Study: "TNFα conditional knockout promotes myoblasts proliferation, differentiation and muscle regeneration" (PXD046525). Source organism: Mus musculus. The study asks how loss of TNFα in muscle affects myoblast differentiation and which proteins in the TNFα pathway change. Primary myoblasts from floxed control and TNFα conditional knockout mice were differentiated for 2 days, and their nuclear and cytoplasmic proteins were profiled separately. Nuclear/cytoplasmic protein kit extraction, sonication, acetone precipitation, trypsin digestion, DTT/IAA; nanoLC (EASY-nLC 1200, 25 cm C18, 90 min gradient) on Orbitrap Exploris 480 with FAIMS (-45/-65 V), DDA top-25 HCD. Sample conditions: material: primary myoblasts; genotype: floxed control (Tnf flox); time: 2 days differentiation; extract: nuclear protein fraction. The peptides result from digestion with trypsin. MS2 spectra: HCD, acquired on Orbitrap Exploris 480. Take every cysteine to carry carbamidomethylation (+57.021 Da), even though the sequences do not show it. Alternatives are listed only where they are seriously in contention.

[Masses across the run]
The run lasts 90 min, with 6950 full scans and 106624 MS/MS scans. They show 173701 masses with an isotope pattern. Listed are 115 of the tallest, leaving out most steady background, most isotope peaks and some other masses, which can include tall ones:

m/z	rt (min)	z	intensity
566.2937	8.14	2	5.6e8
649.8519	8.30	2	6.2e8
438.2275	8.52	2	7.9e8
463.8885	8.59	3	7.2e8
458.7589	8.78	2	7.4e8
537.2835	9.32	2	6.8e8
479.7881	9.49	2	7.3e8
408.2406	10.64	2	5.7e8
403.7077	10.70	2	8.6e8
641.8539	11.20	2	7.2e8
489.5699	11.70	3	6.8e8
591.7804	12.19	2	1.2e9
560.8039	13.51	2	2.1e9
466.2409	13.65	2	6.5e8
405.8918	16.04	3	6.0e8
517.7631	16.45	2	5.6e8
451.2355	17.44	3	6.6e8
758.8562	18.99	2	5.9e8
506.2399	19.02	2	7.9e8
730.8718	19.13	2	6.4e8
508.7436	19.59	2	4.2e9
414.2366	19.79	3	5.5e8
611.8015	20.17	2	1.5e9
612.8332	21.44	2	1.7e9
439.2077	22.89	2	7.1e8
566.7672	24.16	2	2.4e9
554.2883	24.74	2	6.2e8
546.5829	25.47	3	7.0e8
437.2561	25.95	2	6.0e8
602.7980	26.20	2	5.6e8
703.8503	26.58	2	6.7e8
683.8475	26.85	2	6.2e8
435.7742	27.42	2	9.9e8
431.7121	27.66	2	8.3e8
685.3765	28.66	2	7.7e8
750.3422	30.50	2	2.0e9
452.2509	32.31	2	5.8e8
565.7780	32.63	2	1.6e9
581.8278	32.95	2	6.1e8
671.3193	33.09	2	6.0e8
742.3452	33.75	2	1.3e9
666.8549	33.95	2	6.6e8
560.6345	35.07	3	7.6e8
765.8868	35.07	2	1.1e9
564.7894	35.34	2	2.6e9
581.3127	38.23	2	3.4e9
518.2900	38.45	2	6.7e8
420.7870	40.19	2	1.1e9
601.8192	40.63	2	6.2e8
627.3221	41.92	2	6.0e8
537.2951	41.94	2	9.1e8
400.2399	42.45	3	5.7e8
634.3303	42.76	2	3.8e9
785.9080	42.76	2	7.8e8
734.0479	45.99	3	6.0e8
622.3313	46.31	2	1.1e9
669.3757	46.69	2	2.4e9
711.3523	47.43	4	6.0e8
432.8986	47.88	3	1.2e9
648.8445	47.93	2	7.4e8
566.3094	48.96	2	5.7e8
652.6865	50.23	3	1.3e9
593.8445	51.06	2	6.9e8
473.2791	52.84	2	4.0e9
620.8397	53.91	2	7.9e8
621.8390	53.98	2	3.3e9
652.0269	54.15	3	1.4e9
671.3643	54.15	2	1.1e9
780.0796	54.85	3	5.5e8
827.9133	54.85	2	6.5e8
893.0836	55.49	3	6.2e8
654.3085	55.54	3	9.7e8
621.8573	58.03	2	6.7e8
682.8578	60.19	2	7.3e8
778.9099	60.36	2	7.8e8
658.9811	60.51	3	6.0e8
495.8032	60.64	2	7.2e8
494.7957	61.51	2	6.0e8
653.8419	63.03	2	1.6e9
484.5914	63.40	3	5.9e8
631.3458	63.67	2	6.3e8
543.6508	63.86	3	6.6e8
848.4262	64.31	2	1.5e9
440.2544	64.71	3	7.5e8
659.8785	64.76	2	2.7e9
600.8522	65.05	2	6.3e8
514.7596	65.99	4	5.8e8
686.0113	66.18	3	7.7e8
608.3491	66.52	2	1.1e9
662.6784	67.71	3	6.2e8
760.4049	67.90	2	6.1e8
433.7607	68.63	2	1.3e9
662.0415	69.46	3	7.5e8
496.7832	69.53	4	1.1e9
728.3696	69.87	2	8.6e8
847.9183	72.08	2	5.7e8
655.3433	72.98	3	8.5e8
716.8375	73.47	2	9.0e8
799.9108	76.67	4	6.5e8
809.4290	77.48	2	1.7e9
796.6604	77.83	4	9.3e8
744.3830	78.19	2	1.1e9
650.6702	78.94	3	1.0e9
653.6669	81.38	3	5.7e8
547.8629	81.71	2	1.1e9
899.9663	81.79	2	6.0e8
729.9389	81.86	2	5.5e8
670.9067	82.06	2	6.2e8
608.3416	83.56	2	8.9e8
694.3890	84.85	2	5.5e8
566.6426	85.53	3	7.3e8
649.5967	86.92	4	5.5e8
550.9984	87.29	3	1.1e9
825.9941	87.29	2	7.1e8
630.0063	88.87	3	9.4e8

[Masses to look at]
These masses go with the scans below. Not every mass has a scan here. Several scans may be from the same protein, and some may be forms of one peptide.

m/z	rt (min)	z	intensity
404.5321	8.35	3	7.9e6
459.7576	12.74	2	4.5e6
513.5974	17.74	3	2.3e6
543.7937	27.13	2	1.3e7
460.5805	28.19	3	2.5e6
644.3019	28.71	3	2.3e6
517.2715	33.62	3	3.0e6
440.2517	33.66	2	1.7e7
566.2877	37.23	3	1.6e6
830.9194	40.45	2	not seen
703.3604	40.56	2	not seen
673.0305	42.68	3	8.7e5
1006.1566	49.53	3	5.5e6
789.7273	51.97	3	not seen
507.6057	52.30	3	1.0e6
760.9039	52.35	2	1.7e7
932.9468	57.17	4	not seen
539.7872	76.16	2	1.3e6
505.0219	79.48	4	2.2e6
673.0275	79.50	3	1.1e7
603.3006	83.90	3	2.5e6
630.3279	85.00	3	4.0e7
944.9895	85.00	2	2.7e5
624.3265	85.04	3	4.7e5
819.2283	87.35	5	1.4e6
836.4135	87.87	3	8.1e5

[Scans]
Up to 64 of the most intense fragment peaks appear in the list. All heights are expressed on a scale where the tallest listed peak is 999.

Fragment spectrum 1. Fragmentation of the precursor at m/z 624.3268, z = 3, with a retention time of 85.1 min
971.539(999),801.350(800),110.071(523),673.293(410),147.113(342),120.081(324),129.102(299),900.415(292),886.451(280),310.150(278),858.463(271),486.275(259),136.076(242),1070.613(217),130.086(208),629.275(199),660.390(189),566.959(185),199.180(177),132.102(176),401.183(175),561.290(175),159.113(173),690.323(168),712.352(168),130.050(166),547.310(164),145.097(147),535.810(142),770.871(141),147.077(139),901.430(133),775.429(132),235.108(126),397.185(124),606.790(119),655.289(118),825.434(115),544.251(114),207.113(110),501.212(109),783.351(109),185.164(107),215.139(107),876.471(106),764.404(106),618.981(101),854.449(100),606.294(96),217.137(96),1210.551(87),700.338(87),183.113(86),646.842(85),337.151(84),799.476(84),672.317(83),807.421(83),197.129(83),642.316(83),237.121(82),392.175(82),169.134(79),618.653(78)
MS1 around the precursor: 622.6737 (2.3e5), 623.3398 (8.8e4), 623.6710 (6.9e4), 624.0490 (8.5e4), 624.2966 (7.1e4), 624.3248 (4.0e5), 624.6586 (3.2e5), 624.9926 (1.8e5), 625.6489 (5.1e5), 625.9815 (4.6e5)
Assigned peaks:
mz,ion
971.54,y9
801.35,b7
110.07,imm(H)
673.29,b6
147.11,y1
120.08,imm(F)
129.10,y1-H2O
900.42,b8
310.15,b3
858.46,y8
486.28,y9(2+)
1070.61,y10
130.09,y1-NH3
660.39,y6
566.96,y15(3+)
401.18,b7(2+)
547.31,y5
145.10,a2
535.81,y10(2+)
770.87,b14(2+)
775.43,y7
235.11,internal SF
397.19,b4
606.79,b11(2+) iso1
655.29,b6-H2O
544.25,b5
207.11,internal SF-CO
501.21,internal HSFE
783.35,b7-H2O
215.14,internal IT
606.29,b11(2+)
337.15,b6(2+)
197.13,internal LT[Dehydrated]
392.18,b7-H2O(2+)
169.13,internal LT[Dehydrated]-CO
618.65,p-NH3(3+)
Likeliest peptide: TAHSFEQVLT[Dehydrated]DITDAIK (more likely than not, 80%)
Protein: Serine/threonine-protein kinase DCLK1 (Dclk1, Q9JLM8), if the peptide is right

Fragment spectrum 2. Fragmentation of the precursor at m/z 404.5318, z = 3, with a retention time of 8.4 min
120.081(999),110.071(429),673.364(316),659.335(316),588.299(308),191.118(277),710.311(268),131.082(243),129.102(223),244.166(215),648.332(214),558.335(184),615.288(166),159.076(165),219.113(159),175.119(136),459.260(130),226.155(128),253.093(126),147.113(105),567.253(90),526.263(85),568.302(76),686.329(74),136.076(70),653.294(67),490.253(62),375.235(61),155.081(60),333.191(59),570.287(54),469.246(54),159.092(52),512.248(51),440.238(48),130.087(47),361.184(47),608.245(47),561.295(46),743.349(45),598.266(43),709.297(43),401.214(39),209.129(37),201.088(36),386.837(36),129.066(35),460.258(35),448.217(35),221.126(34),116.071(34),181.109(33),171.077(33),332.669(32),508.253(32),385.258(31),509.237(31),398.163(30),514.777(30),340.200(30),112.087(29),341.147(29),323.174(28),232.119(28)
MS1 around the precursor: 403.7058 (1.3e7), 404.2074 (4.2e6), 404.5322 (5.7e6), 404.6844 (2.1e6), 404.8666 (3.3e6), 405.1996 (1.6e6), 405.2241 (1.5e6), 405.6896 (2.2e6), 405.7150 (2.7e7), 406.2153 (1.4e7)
Assigned peaks:
mz,ion
129.10,y1-H2O
615.29,y5
226.16,b2
147.11,y1
526.26,b5
686.33,y6
333.19,y2
469.25,b4
159.09,imm(W)
130.09,y1-NH3
743.35,y7
598.27,y5-NH3
209.13,b2-NH3
508.25,b5-H2O
509.24,b5-NH3
340.20,b3
323.17,b3-NH3
Likeliest peptide: KPNEGAD[Dehydrated]GQWK (about even, 40%)
Protein: SERPINE1 mRNA-binding protein 1 (Serbp1, Q9CY58), if the peptide is right

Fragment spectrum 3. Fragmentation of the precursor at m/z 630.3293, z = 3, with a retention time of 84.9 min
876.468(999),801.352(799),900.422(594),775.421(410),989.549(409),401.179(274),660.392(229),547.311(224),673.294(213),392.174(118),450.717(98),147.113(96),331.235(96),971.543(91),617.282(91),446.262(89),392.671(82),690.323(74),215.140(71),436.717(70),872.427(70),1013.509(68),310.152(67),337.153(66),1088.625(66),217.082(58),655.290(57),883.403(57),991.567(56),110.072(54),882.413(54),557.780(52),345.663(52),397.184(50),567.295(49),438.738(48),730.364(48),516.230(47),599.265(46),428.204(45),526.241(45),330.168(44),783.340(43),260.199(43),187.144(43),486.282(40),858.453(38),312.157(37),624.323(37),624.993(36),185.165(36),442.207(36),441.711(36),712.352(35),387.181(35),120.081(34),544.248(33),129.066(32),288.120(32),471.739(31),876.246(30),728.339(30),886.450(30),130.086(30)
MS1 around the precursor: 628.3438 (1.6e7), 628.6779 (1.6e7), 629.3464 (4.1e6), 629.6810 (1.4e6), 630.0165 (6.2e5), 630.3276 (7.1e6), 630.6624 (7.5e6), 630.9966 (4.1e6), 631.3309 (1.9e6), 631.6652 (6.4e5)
Assigned peaks:
mz,ion
876.47,y8
801.35,b7
900.42,b8
775.42,y7
989.55,y9
401.18,b7(2+)
660.39,y6
547.31,y5
673.29,b6
392.17,b7-H2O(2+)
450.72,b8(2+)
147.11,y1
331.24,y3
971.54,y9-H2O
446.26,y4
392.67,b7-NH3(2+)
215.14,internal LT
872.43,a8
1013.51,b9
310.15,b3
337.15,b6(2+)
1088.63,y10
217.08,internal TD
655.29,b6-H2O
883.40,b8-NH3
110.07,imm(H)
882.41,b8-H2O
557.78,b10(2+)
397.18,b4
438.74,y8(2+)
526.24,b5-H2O
330.17,internal LTD
783.34,b7-H2O
260.20,y2
187.14,internal LT-CO
858.45,y8-H2O
312.16,internal LTD-H2O
624.32,p-H2O(3+)
442.21,b8-NH3(2+)
441.71,b8-H2O(2+)
120.08,imm(F)
544.25,b5
288.12,internal TDA
130.09,y1-NH3
Likeliest peptide: TAHSFEQVLTDITDAIK (almost certain, 99%)
Protein: Serine/threonine-protein kinase DCLK1 (Dclk1, Q9JLM8)

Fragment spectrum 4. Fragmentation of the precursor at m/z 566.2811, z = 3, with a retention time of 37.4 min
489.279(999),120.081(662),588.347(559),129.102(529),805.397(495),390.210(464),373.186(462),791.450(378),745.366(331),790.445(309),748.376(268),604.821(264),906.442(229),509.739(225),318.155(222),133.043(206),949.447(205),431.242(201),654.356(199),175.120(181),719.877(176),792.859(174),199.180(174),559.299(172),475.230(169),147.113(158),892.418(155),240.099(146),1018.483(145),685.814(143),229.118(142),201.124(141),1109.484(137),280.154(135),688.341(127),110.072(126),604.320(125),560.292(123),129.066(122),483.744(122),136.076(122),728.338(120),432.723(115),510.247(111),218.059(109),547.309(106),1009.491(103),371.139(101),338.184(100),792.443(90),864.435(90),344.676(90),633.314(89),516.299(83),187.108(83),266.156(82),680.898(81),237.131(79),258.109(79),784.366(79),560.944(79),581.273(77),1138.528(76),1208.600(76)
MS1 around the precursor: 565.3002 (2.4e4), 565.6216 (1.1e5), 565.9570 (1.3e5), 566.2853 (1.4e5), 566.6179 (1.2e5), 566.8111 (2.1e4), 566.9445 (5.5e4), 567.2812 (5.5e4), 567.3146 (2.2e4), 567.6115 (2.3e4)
Assigned peaks:
mz,ion
489.28,y4
120.08,imm(F)
588.35,y5
805.40,y7
390.21,y3
373.19,b7(2+)
745.37,b7
748.38,y6
318.16,b3
133.04,imm(C(cam))
949.45,b9
431.24,b4
175.12,y1
559.30,b5
475.23,b9(2+)
240.10,internal QE-H2O
201.12,internal VT
1109.48,b10
280.15,b5(2+)
688.34,b6
110.07,imm(H)
728.34,b7-NH3
218.06,internal GC
1009.49,y9
344.68,b6(2+)
258.11,internal QE
1138.53,y10
Likeliest peptide: [Delta:H(2)C(2)]-PGHLQEGFGCVVTNR (more likely than not, 80%)
Protein: SERPINE1 mRNA-binding protein 1 (Serbp1, Q9CY58), if the peptide is right

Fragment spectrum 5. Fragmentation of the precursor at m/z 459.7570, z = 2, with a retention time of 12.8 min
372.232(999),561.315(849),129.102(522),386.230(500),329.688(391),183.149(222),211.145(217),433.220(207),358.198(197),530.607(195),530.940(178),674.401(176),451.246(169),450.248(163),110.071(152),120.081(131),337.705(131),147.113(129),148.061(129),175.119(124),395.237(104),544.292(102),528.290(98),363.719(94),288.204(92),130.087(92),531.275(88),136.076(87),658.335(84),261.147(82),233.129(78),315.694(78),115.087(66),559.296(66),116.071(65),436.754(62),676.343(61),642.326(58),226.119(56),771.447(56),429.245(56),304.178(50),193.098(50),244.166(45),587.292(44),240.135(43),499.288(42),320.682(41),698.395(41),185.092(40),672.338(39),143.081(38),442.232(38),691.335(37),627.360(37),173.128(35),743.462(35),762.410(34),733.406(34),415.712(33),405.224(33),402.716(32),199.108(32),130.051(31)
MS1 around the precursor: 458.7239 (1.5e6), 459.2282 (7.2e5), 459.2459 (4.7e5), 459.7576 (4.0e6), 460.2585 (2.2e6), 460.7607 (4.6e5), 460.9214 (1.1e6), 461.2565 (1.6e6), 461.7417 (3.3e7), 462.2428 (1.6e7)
Assigned peaks:
mz,ion
561.32,b4
386.23,b6(2+)
329.69,b5(2+)
433.22,b3
358.20,y3
451.25,p-NH3(2+)
120.08,imm(F)
148.06,y1
544.29,b4-NH3
261.15,y2
771.45,b6
304.18,b2
320.68,b5-H2O(2+)
743.46,a6
762.41,y6
405.22,a3
130.05,y1-H2O
Likeliest peptide: RFEKPLE (almost certain, 98%)
Protein: SERPINE1 mRNA-binding protein 1 (Serbp1, Q9CY58)

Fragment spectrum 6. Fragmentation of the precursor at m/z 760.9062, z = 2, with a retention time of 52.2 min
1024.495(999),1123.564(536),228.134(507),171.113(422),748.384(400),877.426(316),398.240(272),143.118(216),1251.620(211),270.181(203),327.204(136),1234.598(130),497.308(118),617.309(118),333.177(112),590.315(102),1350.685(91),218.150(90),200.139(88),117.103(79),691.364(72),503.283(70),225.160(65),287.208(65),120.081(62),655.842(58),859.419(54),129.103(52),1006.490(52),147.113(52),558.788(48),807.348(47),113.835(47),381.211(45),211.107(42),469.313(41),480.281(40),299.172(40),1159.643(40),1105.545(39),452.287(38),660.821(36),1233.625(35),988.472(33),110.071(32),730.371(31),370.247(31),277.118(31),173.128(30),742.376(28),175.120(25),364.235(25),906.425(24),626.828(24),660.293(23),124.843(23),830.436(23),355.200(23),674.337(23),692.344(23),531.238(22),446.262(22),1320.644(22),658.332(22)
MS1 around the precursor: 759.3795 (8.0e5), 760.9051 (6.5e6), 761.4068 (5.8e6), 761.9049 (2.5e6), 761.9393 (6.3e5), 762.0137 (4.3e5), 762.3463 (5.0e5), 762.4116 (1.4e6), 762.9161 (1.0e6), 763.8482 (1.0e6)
Assigned peaks:
mz,ion
1024.50,y10
1123.56,y11
228.13,internal VQ
171.11,b2
748.38,y8
877.43,y9
398.24,b4
143.12,a2
1251.62,y12
270.18,b3
327.20,internal VVQ
1234.60,y12-NH3
497.31,b5
617.31,y12-H2O(2+)
333.18,y3
590.32,y6
1350.69,y13
218.15,y2
200.14,y2-H2O
691.36,y7
503.28,y5
120.08,imm(F)
859.42,y9-H2O
129.10,y1-H2O
1006.49,y10-H2O
147.11,y1
381.21,b4-NH3
469.31,a5
480.28,b5-NH3
1105.55,y11-H2O
730.37,y8-H2O
370.25,a4
277.12,internal FE
830.44,b8
674.34,y7-NH3
446.26,y4
Likeliest peptide: AVVQVFEGTSGIDAK (almost certain, 99%)
Protein: V-type proton ATPase subunit B, brain isoform (Atp6v1b2, P62814)

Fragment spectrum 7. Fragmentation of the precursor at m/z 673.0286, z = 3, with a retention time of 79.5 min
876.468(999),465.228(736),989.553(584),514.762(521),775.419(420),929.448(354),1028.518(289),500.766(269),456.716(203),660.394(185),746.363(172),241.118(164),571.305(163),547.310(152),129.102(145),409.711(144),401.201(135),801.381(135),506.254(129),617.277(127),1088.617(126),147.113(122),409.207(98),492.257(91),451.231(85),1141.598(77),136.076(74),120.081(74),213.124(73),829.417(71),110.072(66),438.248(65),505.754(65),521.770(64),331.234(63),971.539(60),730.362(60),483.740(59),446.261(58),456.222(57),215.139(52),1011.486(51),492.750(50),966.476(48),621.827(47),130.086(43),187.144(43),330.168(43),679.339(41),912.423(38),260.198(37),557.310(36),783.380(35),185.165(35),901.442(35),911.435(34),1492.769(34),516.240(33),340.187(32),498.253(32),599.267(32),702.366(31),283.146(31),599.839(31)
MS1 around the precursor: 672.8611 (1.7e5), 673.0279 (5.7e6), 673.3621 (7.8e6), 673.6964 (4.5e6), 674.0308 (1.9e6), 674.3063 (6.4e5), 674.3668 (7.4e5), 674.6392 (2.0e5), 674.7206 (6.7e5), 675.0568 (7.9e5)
Relative to scan 3, the neutral mass is about 128.10 Da heavier. The peaks in common include that scan's y3, y4, y5, y6, y7, y8, y9 and y10. Shifted by that mass, divided by the ion's charge: scan 3's b3 to 438.25 (b4 here), b6(2+) to 401.20 (b7(2+) here), b7 to 929.45 (b8 here), b7(2+) to 465.23 (b8(2+) here), b8 to 1028.52 (b9 here).
Assigned peaks:
mz,ion
876.47,y8
465.23,b8(2+)
989.55,y9
514.76,b9(2+)
775.42,y7
929.45,b8
1028.52,b9
456.72,b8-NH3(2+)
660.39,y6
571.31,b10(2+)
547.31,y5
129.10,y1-H2O
401.20,b7(2+)
506.25,b9-NH3(2+)
1088.62,y10
147.11,y1
1141.60,b10
120.08,imm(F)
213.12,b2-NH3
110.07,imm(H)
438.25,b4
505.75,b9-H2O(2+)
331.23,y3
971.54,y9-H2O
446.26,y4
456.22,b8-H2O(2+)
215.14,internal LT
1011.49,b9-NH3
621.83,b11(2+)
130.09,y1-NH3
187.14,internal LT-CO
330.17,internal LTD
679.34,b12(2+)
912.42,b8-NH3
260.20,y2
783.38,b7-H2O
911.44,b8-H2O
599.84,y11-H2O(2+)
Likeliest peptide: KTAHSFEQVLTDITDAIK (almost certain, 99%)
Protein: Serine/threonine-protein kinase DCLK1 (Dclk1, Q9JLM8)

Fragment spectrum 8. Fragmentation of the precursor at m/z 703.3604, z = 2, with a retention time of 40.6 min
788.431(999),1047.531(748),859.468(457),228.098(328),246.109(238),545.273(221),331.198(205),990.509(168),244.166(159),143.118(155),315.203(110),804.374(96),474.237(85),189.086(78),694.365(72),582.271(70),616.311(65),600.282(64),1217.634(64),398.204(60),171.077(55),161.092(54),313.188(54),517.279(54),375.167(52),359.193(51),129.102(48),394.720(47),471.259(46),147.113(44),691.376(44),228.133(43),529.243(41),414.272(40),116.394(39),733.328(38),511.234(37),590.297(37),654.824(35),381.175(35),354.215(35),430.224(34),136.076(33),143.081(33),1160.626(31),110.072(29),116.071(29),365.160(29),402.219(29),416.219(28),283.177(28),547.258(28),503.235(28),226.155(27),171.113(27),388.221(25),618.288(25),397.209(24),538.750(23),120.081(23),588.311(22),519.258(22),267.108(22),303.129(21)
Assigned peaks: none made
Likeliest peptide: no confident match

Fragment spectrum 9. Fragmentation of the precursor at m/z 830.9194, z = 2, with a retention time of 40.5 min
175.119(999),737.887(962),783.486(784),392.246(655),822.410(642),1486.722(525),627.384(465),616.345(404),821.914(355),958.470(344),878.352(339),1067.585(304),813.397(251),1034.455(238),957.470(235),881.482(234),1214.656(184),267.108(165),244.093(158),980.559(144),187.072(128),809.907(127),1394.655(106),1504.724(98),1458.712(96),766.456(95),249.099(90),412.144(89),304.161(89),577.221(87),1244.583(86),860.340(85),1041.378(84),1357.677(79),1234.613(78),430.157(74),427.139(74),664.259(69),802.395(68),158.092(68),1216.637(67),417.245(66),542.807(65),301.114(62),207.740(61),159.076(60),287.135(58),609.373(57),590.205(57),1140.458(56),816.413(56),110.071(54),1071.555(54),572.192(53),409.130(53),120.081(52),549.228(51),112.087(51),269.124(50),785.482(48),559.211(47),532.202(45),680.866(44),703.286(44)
Assigned peaks:
mz,ion
175.12,y1
737.89,y13(2+)
783.49,y6
822.41,p-NH3(2+)
1486.72,b14
627.38,y5
616.35,y10(2+)
821.91,p-H2O(2+)
878.35,b9
1067.59,y9-NH3
1034.46,b10
881.48,y7-NH3
1214.66,y10-NH3
244.09,b3
980.56,y8-NH3
187.07,b2
766.46,y6-NH3
412.14,b5-H2O
304.16,y2
577.22,b6
1244.58,b12
860.34,b9-H2O
1357.68,b13
430.16,b5
664.26,b7
158.09,y1-NH3
417.25,y3
542.81,y9(2+)
301.11,b4
159.08,a2
287.14,y2-NH3
609.37,y5-H2O
120.08,imm(F)
549.23,a6
112.09,imm(R-NH3)
559.21,b6-H2O
680.87,y11(2+)
Likeliest peptide: GEGGEFSVDRPIIER (almost certain, 99%)
Protein: SERPINE1 mRNA-binding protein 1 (Serbp1, Q9CY58)

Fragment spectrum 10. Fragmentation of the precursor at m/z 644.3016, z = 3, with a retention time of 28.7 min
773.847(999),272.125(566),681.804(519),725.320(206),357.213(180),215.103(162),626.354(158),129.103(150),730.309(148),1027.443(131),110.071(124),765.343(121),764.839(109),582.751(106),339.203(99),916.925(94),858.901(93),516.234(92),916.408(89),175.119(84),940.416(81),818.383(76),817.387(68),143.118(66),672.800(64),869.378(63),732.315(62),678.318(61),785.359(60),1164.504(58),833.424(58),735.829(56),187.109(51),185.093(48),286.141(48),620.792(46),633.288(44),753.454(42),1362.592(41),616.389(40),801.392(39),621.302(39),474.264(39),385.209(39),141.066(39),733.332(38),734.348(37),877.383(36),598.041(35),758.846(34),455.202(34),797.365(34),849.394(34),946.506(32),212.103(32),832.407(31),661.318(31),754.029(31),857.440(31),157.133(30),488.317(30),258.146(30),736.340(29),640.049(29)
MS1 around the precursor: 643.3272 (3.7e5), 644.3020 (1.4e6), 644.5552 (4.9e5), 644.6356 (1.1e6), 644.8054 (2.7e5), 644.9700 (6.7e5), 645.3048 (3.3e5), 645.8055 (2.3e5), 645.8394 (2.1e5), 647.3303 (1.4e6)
Assigned peaks:
mz,ion
773.85,y13(2+)
272.13,b3
681.80,y11(2+)
725.32,y12(2+)
357.21,a4
215.10,b2
1027.44,y8
110.07,imm(H)
765.34,y13-NH3(2+)
764.84,y13-H2O(2+)
582.75,y9(2+)
858.90,y15(2+)
916.41,y16(2+)
175.12,y1
940.42,y7
672.80,y11-H2O(2+)
869.38,y6
732.32,y5
1164.50,y9
187.11,a2
185.09,internal PS
286.14,internal N[Deamidated]GL
1362.59,y11
385.21,b4
797.37,b15(2+)
Likeliest peptide: VN[Deamidated]GLPSPTHSAHCSFYR (almost certain, 99%)
Protein: Serine/threonine-protein kinase DCLK1 (Dclk1, Q9JLM8)

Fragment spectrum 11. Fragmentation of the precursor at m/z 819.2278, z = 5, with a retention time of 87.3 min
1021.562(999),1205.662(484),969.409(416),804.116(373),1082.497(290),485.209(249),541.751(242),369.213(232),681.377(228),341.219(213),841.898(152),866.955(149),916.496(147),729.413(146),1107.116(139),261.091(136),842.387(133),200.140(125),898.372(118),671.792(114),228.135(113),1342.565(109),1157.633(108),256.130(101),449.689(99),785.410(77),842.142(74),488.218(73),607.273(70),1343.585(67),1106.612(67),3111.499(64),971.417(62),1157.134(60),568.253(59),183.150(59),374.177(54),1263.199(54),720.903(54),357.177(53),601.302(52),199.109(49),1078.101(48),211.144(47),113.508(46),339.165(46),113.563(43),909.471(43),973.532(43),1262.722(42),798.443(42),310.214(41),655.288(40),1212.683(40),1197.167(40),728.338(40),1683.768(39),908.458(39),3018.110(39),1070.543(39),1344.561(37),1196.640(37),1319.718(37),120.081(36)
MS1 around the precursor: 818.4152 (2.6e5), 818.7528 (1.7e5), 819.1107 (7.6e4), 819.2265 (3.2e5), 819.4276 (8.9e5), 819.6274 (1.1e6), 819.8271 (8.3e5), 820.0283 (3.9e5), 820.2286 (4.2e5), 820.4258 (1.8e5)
Assigned peaks:
mz,ion
1021.56,y17(2+)
1205.66,y21(2+)
969.41,b9
804.12,y21(3+)
1082.50,b10
485.21,b9(2+)
541.75,b10(2+)
369.21,internal LPTG
681.38,y17(3+)
341.22,internal LNL
841.90,b15(2+)
866.96,y14(2+)
916.50,y15(2+)
729.41,y6
1107.12,y19(2+) iso1
261.09,internal ME
200.14,internal LN-CO
898.37,b8
671.79,b12(2+)
228.14,internal LN
1342.57,b12
1157.63,y20(2+) iso1
256.13,internal PTG
449.69,b8(2+)
488.22,internal MELN
607.27,b11(2+)
1106.61,y19(2+)
1157.13,y20(2+)
568.25,b5
183.15,internal LP-CO
374.18,internal IME
720.90,y12(2+)
357.18,internal ELN
199.11,internal PT
1078.10,y18(2+)
211.14,internal LP
339.17,internal ELN-H2O
310.21,internal PIV
655.29,b6
1212.68,y10
728.34,b13(2+)
Likeliest peptide: HLEGMSDQAIMELNLPTGIPIVYELDQNLKPTKPMR (almost certain, 99%)
Protein: Phosphoglycerate mutase 2 (Pgam2, O70250)

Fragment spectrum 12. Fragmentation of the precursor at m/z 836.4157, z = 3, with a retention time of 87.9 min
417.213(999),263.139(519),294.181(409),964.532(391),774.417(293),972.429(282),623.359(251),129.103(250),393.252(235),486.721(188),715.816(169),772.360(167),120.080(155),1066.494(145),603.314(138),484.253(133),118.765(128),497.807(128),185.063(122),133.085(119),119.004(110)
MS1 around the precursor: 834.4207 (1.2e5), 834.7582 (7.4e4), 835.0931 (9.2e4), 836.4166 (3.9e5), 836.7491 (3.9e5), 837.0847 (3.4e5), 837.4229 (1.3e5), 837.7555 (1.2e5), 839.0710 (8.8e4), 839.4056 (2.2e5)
Assigned peaks:
mz,ion
417.21,b4
294.18,y2
964.53,y8
972.43,b9
623.36,y5
129.10,y1-H2O
393.25,y3
486.72,b9(2+)
715.82,b13(2+)
772.36,b7
120.08,imm(F)
Likeliest peptide: SSKNPEEAELEDTLNQVMVVFK (highly likely, 90%)
Protein: Cullin-1 (Cul1, Q9WTX6)

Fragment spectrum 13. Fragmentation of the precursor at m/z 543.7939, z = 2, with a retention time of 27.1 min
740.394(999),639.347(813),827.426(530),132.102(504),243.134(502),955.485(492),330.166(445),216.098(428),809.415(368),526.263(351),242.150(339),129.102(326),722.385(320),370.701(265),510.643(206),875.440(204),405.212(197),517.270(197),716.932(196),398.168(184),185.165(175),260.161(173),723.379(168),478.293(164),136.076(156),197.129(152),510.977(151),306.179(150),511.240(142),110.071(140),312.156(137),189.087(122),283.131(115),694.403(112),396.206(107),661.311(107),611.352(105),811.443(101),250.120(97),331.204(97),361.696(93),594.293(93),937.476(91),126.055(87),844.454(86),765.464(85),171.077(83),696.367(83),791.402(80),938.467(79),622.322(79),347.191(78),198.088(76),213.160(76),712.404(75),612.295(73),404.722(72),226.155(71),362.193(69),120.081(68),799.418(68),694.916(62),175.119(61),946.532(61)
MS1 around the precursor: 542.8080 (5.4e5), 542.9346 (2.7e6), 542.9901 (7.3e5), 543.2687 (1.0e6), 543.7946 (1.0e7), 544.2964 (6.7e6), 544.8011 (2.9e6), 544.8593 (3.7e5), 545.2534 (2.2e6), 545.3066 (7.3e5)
Assigned peaks:
mz,ion
740.39,b7
639.35,b6
827.43,b8
132.10,y1
243.13,y2-NH3
955.49,b9
330.17,y3-NH3
216.10,internal SQ
809.42,b8-H2O
526.26,b5
242.15,y2-H2O
722.39,b7-H2O
370.70,b7(2+)
405.21,b8-H2O(2+)
398.17,internal PAND
260.16,y2
189.09,internal TS
611.35,a6
361.70,b7-H2O(2+)
937.48,b9-H2O
171.08,internal TS-H2O
938.47,b9-NH3
622.32,b6-NH3
347.19,y3
198.09,internal SQ-H2O
712.40,a7
226.16,b2
Likeliest peptide: KPANDITSQL (almost certain, 99%)
Protein: SERPINE1 mRNA-binding protein 1 (Serbp1, Q9CY58)

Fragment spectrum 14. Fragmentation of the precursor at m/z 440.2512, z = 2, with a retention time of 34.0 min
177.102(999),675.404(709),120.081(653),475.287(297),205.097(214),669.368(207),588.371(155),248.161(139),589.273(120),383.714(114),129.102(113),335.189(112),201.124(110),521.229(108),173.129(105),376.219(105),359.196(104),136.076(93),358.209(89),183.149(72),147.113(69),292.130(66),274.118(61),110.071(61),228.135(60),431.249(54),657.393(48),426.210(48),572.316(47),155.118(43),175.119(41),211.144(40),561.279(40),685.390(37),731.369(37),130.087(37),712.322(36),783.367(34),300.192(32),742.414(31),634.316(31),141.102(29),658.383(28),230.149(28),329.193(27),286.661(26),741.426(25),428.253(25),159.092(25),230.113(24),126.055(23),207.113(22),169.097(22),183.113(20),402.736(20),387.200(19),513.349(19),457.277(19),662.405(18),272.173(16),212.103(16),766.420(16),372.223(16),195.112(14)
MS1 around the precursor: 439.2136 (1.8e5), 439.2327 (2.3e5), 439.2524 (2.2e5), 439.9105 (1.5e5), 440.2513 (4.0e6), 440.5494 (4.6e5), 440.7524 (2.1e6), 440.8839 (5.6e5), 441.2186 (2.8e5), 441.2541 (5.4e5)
Assigned peaks:
mz,ion
177.10,a2
675.40,y6
120.08,imm(F)
475.29,y4
205.10,b2
588.37,y5
248.16,y2
129.10,y1-H2O
201.12,internal SL
173.13,internal SL-CO
376.22,y3
359.20,y3-NH3
358.21,y3-H2O
147.11,y1
292.13,b3
274.12,b3-H2O
228.14,internal VQ
431.25,p-H2O(2+)
657.39,y6-H2O
130.09,y1-NH3
300.19,internal SLV
658.38,y6-NH3
230.15,y2-H2O
428.25,internal SLVQ
230.11,internal QT
183.11,internal SL-H2O
402.74,y7-H2O(2+)
387.20,b4-H2O
457.28,y4-H2O
212.10,internal QT-H2O
Likeliest peptide: GFSLVQTK (almost certain, 99%)
Protein: Protein XRP2 (Rp2, Q9EPK2)

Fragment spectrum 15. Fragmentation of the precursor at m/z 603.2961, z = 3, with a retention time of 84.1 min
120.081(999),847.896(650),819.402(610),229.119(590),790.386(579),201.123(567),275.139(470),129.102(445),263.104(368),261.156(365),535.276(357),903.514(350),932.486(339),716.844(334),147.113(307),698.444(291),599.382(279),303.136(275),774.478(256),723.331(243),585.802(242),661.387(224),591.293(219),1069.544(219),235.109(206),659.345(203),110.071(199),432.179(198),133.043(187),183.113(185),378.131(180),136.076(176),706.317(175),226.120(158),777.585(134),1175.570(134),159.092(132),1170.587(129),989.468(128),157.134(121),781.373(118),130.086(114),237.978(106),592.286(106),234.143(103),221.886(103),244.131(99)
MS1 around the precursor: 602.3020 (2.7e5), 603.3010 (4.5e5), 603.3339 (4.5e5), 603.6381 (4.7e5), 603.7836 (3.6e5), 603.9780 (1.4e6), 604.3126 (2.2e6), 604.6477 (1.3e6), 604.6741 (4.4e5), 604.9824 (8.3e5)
Assigned peaks:
mz,ion
120.08,imm(F)
847.90,y14(2+)
819.40,y7
229.12,b2
790.39,y13(2+)
201.12,a2
129.10,y1-H2O
263.10,internal DF
261.16,y2
535.28,y9(2+)
932.49,y8
716.84,y12(2+)
147.11,y1
585.80,y10(2+)
591.29,y5
1069.54,y9
235.11,internal DF-CO
110.07,imm(H)
133.04,imm(C(cam))
378.13,internal DFD
706.32,y6
1170.59,y10
989.47,b8
781.37,y13-H2O(2+)
130.09,y1-NH3
244.13,y2-NH3
Likeliest peptide: IDFDFTHLLDACVNK (almost certain, 99%)
Protein: Protein diaphanous homolog 2 (Diaph2, O70566)

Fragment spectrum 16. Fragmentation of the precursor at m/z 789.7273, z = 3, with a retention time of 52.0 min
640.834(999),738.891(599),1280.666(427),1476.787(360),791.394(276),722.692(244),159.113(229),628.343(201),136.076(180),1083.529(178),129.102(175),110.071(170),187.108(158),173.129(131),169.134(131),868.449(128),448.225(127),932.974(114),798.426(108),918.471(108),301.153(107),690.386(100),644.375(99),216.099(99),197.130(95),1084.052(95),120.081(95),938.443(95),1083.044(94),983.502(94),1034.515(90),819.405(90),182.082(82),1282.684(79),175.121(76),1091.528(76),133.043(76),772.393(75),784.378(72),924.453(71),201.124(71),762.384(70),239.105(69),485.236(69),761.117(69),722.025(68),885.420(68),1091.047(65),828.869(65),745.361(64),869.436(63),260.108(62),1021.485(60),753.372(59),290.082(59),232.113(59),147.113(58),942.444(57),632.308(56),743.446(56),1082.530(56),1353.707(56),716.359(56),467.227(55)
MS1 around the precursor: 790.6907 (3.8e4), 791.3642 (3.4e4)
Assigned peaks:
mz,ion
640.83,y12(2+)
738.89,y14(2+)
1280.67,y12
1476.79,y14
159.11,a2
110.07,imm(H)
187.11,b2
169.13,internal VP-CO
868.45,y16(2+)
932.97,y17(2+)
301.15,b3
644.38,y6
216.10,internal NT
197.13,internal VP
983.50,y18(2+)
175.12,y1
133.04,imm(C(cam))
924.45,y17-NH3(2+)
485.24,b5-H2O
1091.05,y20(2+)
260.11,internal CV
290.08,internal EC
232.11,internal CV-CO
743.45,y7
1082.53,y20-NH3(2+)
Likeliest peptide: SVNTTECVPVPSSEHVAEIVGR (highly likely, 90%)
Protein: RNA-binding E3 ubiquitin-protein ligase MEX3C (Mex3c, Q05A36)

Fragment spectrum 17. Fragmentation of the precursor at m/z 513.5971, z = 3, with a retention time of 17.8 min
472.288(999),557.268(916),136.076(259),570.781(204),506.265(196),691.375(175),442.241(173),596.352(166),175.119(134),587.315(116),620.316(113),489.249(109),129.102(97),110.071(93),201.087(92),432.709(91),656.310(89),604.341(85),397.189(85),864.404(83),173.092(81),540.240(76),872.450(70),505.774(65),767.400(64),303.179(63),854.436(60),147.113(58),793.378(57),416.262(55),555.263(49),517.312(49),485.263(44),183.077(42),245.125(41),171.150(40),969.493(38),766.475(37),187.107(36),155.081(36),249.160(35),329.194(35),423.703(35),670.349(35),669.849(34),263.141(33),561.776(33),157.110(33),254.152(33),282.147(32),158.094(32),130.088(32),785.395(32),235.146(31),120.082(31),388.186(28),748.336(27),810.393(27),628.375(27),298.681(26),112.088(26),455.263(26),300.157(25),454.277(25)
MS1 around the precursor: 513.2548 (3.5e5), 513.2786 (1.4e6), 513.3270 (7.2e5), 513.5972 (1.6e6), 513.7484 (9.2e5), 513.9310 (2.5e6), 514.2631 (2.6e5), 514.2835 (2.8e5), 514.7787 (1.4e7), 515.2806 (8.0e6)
Assigned peaks:
mz,ion
136.08,imm(Y)
570.78,y10(2+)
442.24,b8(2+)
175.12,y1
620.32,y11(2+)
489.25,y9(2+)
110.07,imm(H)
201.09,b2
432.71,y8(2+)
656.31,y6
397.19,y7(2+)
864.40,y8
173.09,a2
303.18,y3
793.38,y7
555.26,y5
183.08,b2-H2O
423.70,y8-H2O(2+)
670.35,y12(2+) iso1
669.85,y12(2+)
561.78,y10-H2O(2+)
157.11,y1-H2O
282.15,b3-H2O
158.09,y1-NH3
388.19,y7-H2O(2+)
112.09,imm(R-NH3)
300.16,b3
Likeliest peptide: EAVVYLAHTHDGAR (almost certain, 99%)
Protein: Pumilio homolog 3 (Pum3, Q8BKS9)

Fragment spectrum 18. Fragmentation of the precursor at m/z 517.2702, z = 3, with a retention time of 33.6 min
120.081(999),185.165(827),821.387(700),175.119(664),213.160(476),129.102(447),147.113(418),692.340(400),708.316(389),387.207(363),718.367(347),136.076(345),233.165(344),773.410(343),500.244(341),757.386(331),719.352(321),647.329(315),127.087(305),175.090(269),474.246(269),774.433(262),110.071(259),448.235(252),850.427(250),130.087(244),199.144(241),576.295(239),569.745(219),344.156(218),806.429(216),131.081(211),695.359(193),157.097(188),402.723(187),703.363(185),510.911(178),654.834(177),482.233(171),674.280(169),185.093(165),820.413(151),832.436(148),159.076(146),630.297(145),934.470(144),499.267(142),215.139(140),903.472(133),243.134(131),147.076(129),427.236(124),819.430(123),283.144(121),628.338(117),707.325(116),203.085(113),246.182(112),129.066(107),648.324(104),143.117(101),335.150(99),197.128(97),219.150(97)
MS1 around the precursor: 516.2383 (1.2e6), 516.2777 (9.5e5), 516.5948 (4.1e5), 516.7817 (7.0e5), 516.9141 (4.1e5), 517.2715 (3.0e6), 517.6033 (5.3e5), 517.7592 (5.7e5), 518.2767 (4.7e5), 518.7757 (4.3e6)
Assigned peaks:
mz,ion
175.12,y1
718.37,y6
719.35,b7
647.33,y5
110.07,imm(H)
448.24,y3
576.30,y4
654.83,y11(2+)
832.44,b8
630.30,y5-NH3
903.47,b9
129.07,b2
335.15,y2
Likeliest peptide: AGLPHNEIAAQICR (almost certain, 99%)
Protein: V-type proton ATPase subunit B, brain isoform (Atp6v1b2, P62814) (or a close relative)

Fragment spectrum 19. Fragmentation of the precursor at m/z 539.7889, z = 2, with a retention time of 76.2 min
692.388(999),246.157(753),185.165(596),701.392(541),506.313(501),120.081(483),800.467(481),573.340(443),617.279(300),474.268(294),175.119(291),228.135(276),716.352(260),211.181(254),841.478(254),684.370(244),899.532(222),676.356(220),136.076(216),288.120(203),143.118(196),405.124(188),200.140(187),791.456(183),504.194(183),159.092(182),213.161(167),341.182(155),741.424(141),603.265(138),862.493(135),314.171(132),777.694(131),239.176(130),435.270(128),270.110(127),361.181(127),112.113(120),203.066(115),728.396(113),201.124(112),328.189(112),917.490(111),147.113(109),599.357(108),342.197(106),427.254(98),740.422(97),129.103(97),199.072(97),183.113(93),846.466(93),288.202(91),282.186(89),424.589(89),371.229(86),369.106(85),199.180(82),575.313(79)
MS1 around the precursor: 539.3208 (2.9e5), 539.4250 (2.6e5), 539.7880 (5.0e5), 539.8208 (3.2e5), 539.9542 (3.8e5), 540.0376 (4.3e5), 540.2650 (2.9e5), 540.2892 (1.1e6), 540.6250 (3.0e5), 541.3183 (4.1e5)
Assigned peaks:
mz,ion
692.39,y5
506.31,y4
120.08,imm(F)
175.12,y1
288.12,b3
791.46,y6
159.09,imm(W)
862.49,y7
435.27,y3
270.11,b3-H2O
199.07,b2-H2O
288.20,y2
Likeliest peptide: ESAVWAFLR (almost certain, 99%)
Protein: Melanoma-associated antigen E1 (Magee1, Q6PCZ4)

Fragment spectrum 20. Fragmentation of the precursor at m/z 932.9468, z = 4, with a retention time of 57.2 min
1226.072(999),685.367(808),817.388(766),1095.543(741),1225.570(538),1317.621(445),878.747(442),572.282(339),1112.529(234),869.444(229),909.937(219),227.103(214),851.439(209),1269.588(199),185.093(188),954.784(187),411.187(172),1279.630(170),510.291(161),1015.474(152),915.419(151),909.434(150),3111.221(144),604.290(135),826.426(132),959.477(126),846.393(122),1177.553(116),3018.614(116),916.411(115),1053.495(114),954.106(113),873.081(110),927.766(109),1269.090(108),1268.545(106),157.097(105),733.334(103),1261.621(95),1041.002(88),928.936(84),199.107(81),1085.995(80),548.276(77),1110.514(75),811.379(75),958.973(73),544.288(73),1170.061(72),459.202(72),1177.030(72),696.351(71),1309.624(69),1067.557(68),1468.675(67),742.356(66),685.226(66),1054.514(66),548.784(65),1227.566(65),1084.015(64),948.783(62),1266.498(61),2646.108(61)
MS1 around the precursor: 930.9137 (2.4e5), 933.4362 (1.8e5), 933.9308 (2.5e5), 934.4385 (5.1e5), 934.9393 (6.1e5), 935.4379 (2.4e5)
Assigned peaks:
mz,ion
1226.07,y23(2+) iso1
685.37,b6
817.39,y23(3+)
1095.54,b10
1225.57,y23(2+)
1317.62,y25(2+)
878.75,y25(3+)
572.28,b5
1112.53,y21(2+)
869.44,b8
909.94,y17(2+) iso1
227.10,internal PE
851.44,b8-H2O
1269.59,y24(2+) iso1
185.09,internal PS
411.19,internal PSPE
1279.63,b12
510.29,y4
1015.47,y29(3+)
909.43,y17(2+)
959.48,y18(2+) iso1
846.39,y24(3+)
1053.50,y9
954.11,y27(3+)
1269.09,y24(2+)
157.10,internal VG
1261.62,b12-H2O
199.11,internal PE-CO
548.28,b10(2+)
1110.51,y10
958.97,y18(2+)
544.29,a5
459.20,b4
1177.03,y22(2+)
696.35,y6
1067.56,a10
1084.02,y20(2+)
Likeliest peptide: SFSHLLPSPEPSPEGSYVGQHSQGLGGHYADSYLK (highly likely, 90%)
Protein: Ribonucleoprotein PTB-binding 1 (Raver1, Q9CW46)

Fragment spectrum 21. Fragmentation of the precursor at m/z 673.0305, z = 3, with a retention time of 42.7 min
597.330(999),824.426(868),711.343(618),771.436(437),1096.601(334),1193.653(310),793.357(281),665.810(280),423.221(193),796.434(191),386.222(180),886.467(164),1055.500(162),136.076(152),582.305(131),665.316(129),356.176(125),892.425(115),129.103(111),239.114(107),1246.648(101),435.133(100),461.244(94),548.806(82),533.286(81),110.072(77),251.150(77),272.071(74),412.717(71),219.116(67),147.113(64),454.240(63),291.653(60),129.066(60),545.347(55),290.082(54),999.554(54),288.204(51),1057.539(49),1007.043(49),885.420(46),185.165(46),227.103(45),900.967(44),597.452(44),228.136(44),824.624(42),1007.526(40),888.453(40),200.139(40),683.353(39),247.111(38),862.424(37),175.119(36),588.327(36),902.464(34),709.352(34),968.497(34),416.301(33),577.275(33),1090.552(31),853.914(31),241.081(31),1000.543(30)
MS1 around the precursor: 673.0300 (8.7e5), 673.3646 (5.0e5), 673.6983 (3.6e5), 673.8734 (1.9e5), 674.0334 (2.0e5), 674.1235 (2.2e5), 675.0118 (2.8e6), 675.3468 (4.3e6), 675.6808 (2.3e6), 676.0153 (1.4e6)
Assigned peaks:
mz,ion
597.33,y10(2+)
824.43,b7
711.34,b6
771.44,y6
1096.60,y9
1193.65,y10
423.22,internal PPLD
796.43,a7
386.22,y6(2+)
886.47,y7
582.31,b5
356.18,b6(2+)
129.10,y1-H2O
1246.65,b11
461.24,b8(2+)
548.81,y9(2+)
412.72,b7(2+)
147.11,y1
454.24,b4
291.65,b5(2+)
545.35,y4
999.55,y8
227.10,internal PE
200.14,y3-NH3(2+)
588.33,y10-H2O(2+)
416.30,y3
Likeliest peptide: RAPEQELPPLDPEEIRK (almost certain, 99%)
Protein: Ribonucleoprotein PTB-binding 1 (Raver1, Q9CW46)

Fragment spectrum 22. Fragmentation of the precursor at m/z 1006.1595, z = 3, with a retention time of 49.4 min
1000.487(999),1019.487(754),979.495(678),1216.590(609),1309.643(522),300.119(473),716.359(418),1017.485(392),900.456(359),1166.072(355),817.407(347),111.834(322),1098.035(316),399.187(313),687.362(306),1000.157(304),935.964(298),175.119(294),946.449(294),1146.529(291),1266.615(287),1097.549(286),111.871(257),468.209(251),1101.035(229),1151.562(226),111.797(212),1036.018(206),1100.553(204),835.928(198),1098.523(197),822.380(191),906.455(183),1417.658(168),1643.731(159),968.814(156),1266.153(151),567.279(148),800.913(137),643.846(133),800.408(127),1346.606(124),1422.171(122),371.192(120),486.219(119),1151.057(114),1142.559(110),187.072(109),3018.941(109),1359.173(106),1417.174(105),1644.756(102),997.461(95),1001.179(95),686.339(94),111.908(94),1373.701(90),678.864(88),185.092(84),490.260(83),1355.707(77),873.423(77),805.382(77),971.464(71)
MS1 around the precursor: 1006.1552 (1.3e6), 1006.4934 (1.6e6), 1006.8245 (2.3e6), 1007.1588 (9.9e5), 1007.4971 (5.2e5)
Assigned peaks:
mz,ion
1000.49,b19(2+)
1019.49,y19(2+)
979.50,b9
1216.59,y22(2+)
1309.64,y24(2+)
300.12,b3
716.36,y6
1017.49,y9
900.46,b17(2+)
1166.07,y21(2+)
817.41,y7
399.19,b4
687.36,b13(2+)
1000.16,p-H2O(3+)
935.96,b18(2+)
175.12,y1
946.45,y8
1146.53,y10
1097.55,y20(2+)
468.21,b5-H2O
1151.56,b22(2+) iso1
1036.02,b20(2+)
835.93,b16(2+)
822.38,y15(2+)
906.46,y25(3+)
1417.66,y13
1643.73,y15
567.28,b6-H2O
800.91,b15(2+) iso1
643.85,b12(2+)
800.41,b15(2+)
1346.61,y12
371.19,a4
486.22,b5
1151.06,b22(2+)
1142.56,b22-NH3(2+)
187.07,internal AD
1359.17,y25(2+)
686.34,b7
1373.70,b13
185.09,b2
490.26,y4
1355.71,b13-H2O
805.38,b8-H2O
Likeliest peptide: [Acetyl]-AADVSVTHRPPLSPEAEAEAETPETVDR (almost certain, 99%)
Protein: Ribonucleoprotein PTB-binding 1 (Raver1, Q9CW46)

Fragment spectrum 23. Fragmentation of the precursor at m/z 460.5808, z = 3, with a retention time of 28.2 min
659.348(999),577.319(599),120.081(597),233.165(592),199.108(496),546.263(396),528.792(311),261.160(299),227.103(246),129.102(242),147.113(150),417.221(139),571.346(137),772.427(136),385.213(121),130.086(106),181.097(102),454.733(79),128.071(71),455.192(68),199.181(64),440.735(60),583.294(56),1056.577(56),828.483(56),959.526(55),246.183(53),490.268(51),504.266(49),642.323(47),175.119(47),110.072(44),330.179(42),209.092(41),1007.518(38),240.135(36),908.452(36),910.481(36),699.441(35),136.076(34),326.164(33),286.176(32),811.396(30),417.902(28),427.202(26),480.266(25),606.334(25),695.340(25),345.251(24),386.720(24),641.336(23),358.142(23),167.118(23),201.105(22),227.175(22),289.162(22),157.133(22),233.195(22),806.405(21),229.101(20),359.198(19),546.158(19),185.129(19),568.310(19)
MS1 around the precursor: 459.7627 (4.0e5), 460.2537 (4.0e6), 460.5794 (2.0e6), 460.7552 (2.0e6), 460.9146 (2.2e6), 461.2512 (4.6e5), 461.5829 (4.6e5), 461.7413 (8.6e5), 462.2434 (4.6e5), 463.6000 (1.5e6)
Assigned peaks:
mz,ion
577.32,y10(2+)
199.11,a2
528.79,y9(2+)
227.10,b2
129.10,y1-H2O
147.11,y1
571.35,y5
385.21,y10(3+)
130.09,y1-NH3
128.07,a1
583.29,internal PPMEK
1056.58,y9
828.48,y7
959.53,y8
246.18,y2
209.09,b2-H2O
699.44,y6
286.18,y5(2+)
480.27,y8(2+)
345.25,y3
358.14,internal PME
568.31,y10-H2O(2+)
Likeliest peptide: [Delta:H(2)C(2)]-EAPPMEKPEVVK (about even, 55%)
Protein: Small ribosomal subunit protein uS19 (Rps15, P62843), if the peptide is right

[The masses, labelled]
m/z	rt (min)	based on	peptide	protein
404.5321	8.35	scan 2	KPNEGAD[Dehydrated]GQWK (only a guess)	Serbp1, if the peptide is right
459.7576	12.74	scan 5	RFEKPLE	Serbp1
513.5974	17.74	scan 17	EAVVYLAHTHDGAR	Pum3
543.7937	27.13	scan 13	KPANDITSQL	Serbp1
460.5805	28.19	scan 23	[Delta:H(2)C(2)]-EAPPMEKPEVVK (uncertain)	Rps15, if the peptide is right
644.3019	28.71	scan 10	VN[Deamidated]GLPSPTHSAHCSFYR	Dclk1
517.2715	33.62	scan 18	AGLPHNEIAAQICR	Atp6v1b2 (or a close relative)
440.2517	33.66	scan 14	GFSLVQTK	Rp2
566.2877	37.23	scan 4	[Delta:H(2)C(2)]-PGHLQEGFGCVVTNR (uncertain)	Serbp1, if the peptide is right
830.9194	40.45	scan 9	GEGGEFSVDRPIIER	Serbp1
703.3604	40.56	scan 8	unassigned	-
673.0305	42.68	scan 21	RAPEQELPPLDPEEIRK	Raver1
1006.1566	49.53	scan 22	[Acetyl]-AADVSVTHRPPLSPEAEAEAETPETVDR	Raver1
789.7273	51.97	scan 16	SVNTTECVPVPSSEHVAEIVGR	Mex3c
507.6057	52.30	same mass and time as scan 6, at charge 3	AVVQVFEGTSGIDAK	Atp6v1b2
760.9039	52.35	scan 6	AVVQVFEGTSGIDAK	Atp6v1b2
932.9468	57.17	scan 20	SFSHLLPSPEPSPEGSYVGQHSQGLGGHYADSYLK	Raver1
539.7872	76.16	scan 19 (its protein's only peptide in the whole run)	ESAVWAFLR	Magee1 (rests on one peptide)
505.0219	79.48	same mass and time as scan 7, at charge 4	KTAHSFEQVLTDITDAIK	Dclk1
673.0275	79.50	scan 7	KTAHSFEQVLTDITDAIK	Dclk1
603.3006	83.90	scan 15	IDFDFTHLLDACVNK	Diaph2
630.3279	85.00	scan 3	TAHSFEQVLTDITDAIK	Dclk1
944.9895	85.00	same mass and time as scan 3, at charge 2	TAHSFEQVLTDITDAIK	Dclk1
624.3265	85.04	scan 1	TAHSFEQVLT[Dehydrated]DITDAIK (uncertain)	Dclk1, if the peptide is right
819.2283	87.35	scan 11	HLEGMSDQAIMELNLPTGIPIVYELDQNLKPTKPMR	Pgam2
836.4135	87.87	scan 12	SSKNPEEAELEDTLNQVMVVFK	Cul1

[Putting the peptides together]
- Scans 3, 7 and 10: 3 peptides of Serine/threonine-protein kinase DCLK1 (Dclk1, Q9JLM8). These scans cover residues 27-43 and 208-225 of its 756 residues. Scan 1 may belong here too.
- Scans 5, 9 and 13: 3 peptides of SERPINE1 mRNA-binding protein 1 (Serbp1, Q9CY58). These scans cover residues 137-143, 146-160 and 345-354 of its 407 residues. Scans 2 and 4 may belong here too.
- Scans 6 and 18: 2 peptides of V-type proton ATPase subunit B, brain isoform (Atp6v1b2, P62814). These scans cover residues 94-108 and 195-208 of its 511 residues. 1 of the peptides could also come from a close relative.
- Scans 20, 21 and 22: 3 peptides of Ribonucleoprotein PTB-binding 1 (Raver1, Q9CW46). These scans cover residues 2-46 and 709-743 of its 748 residues.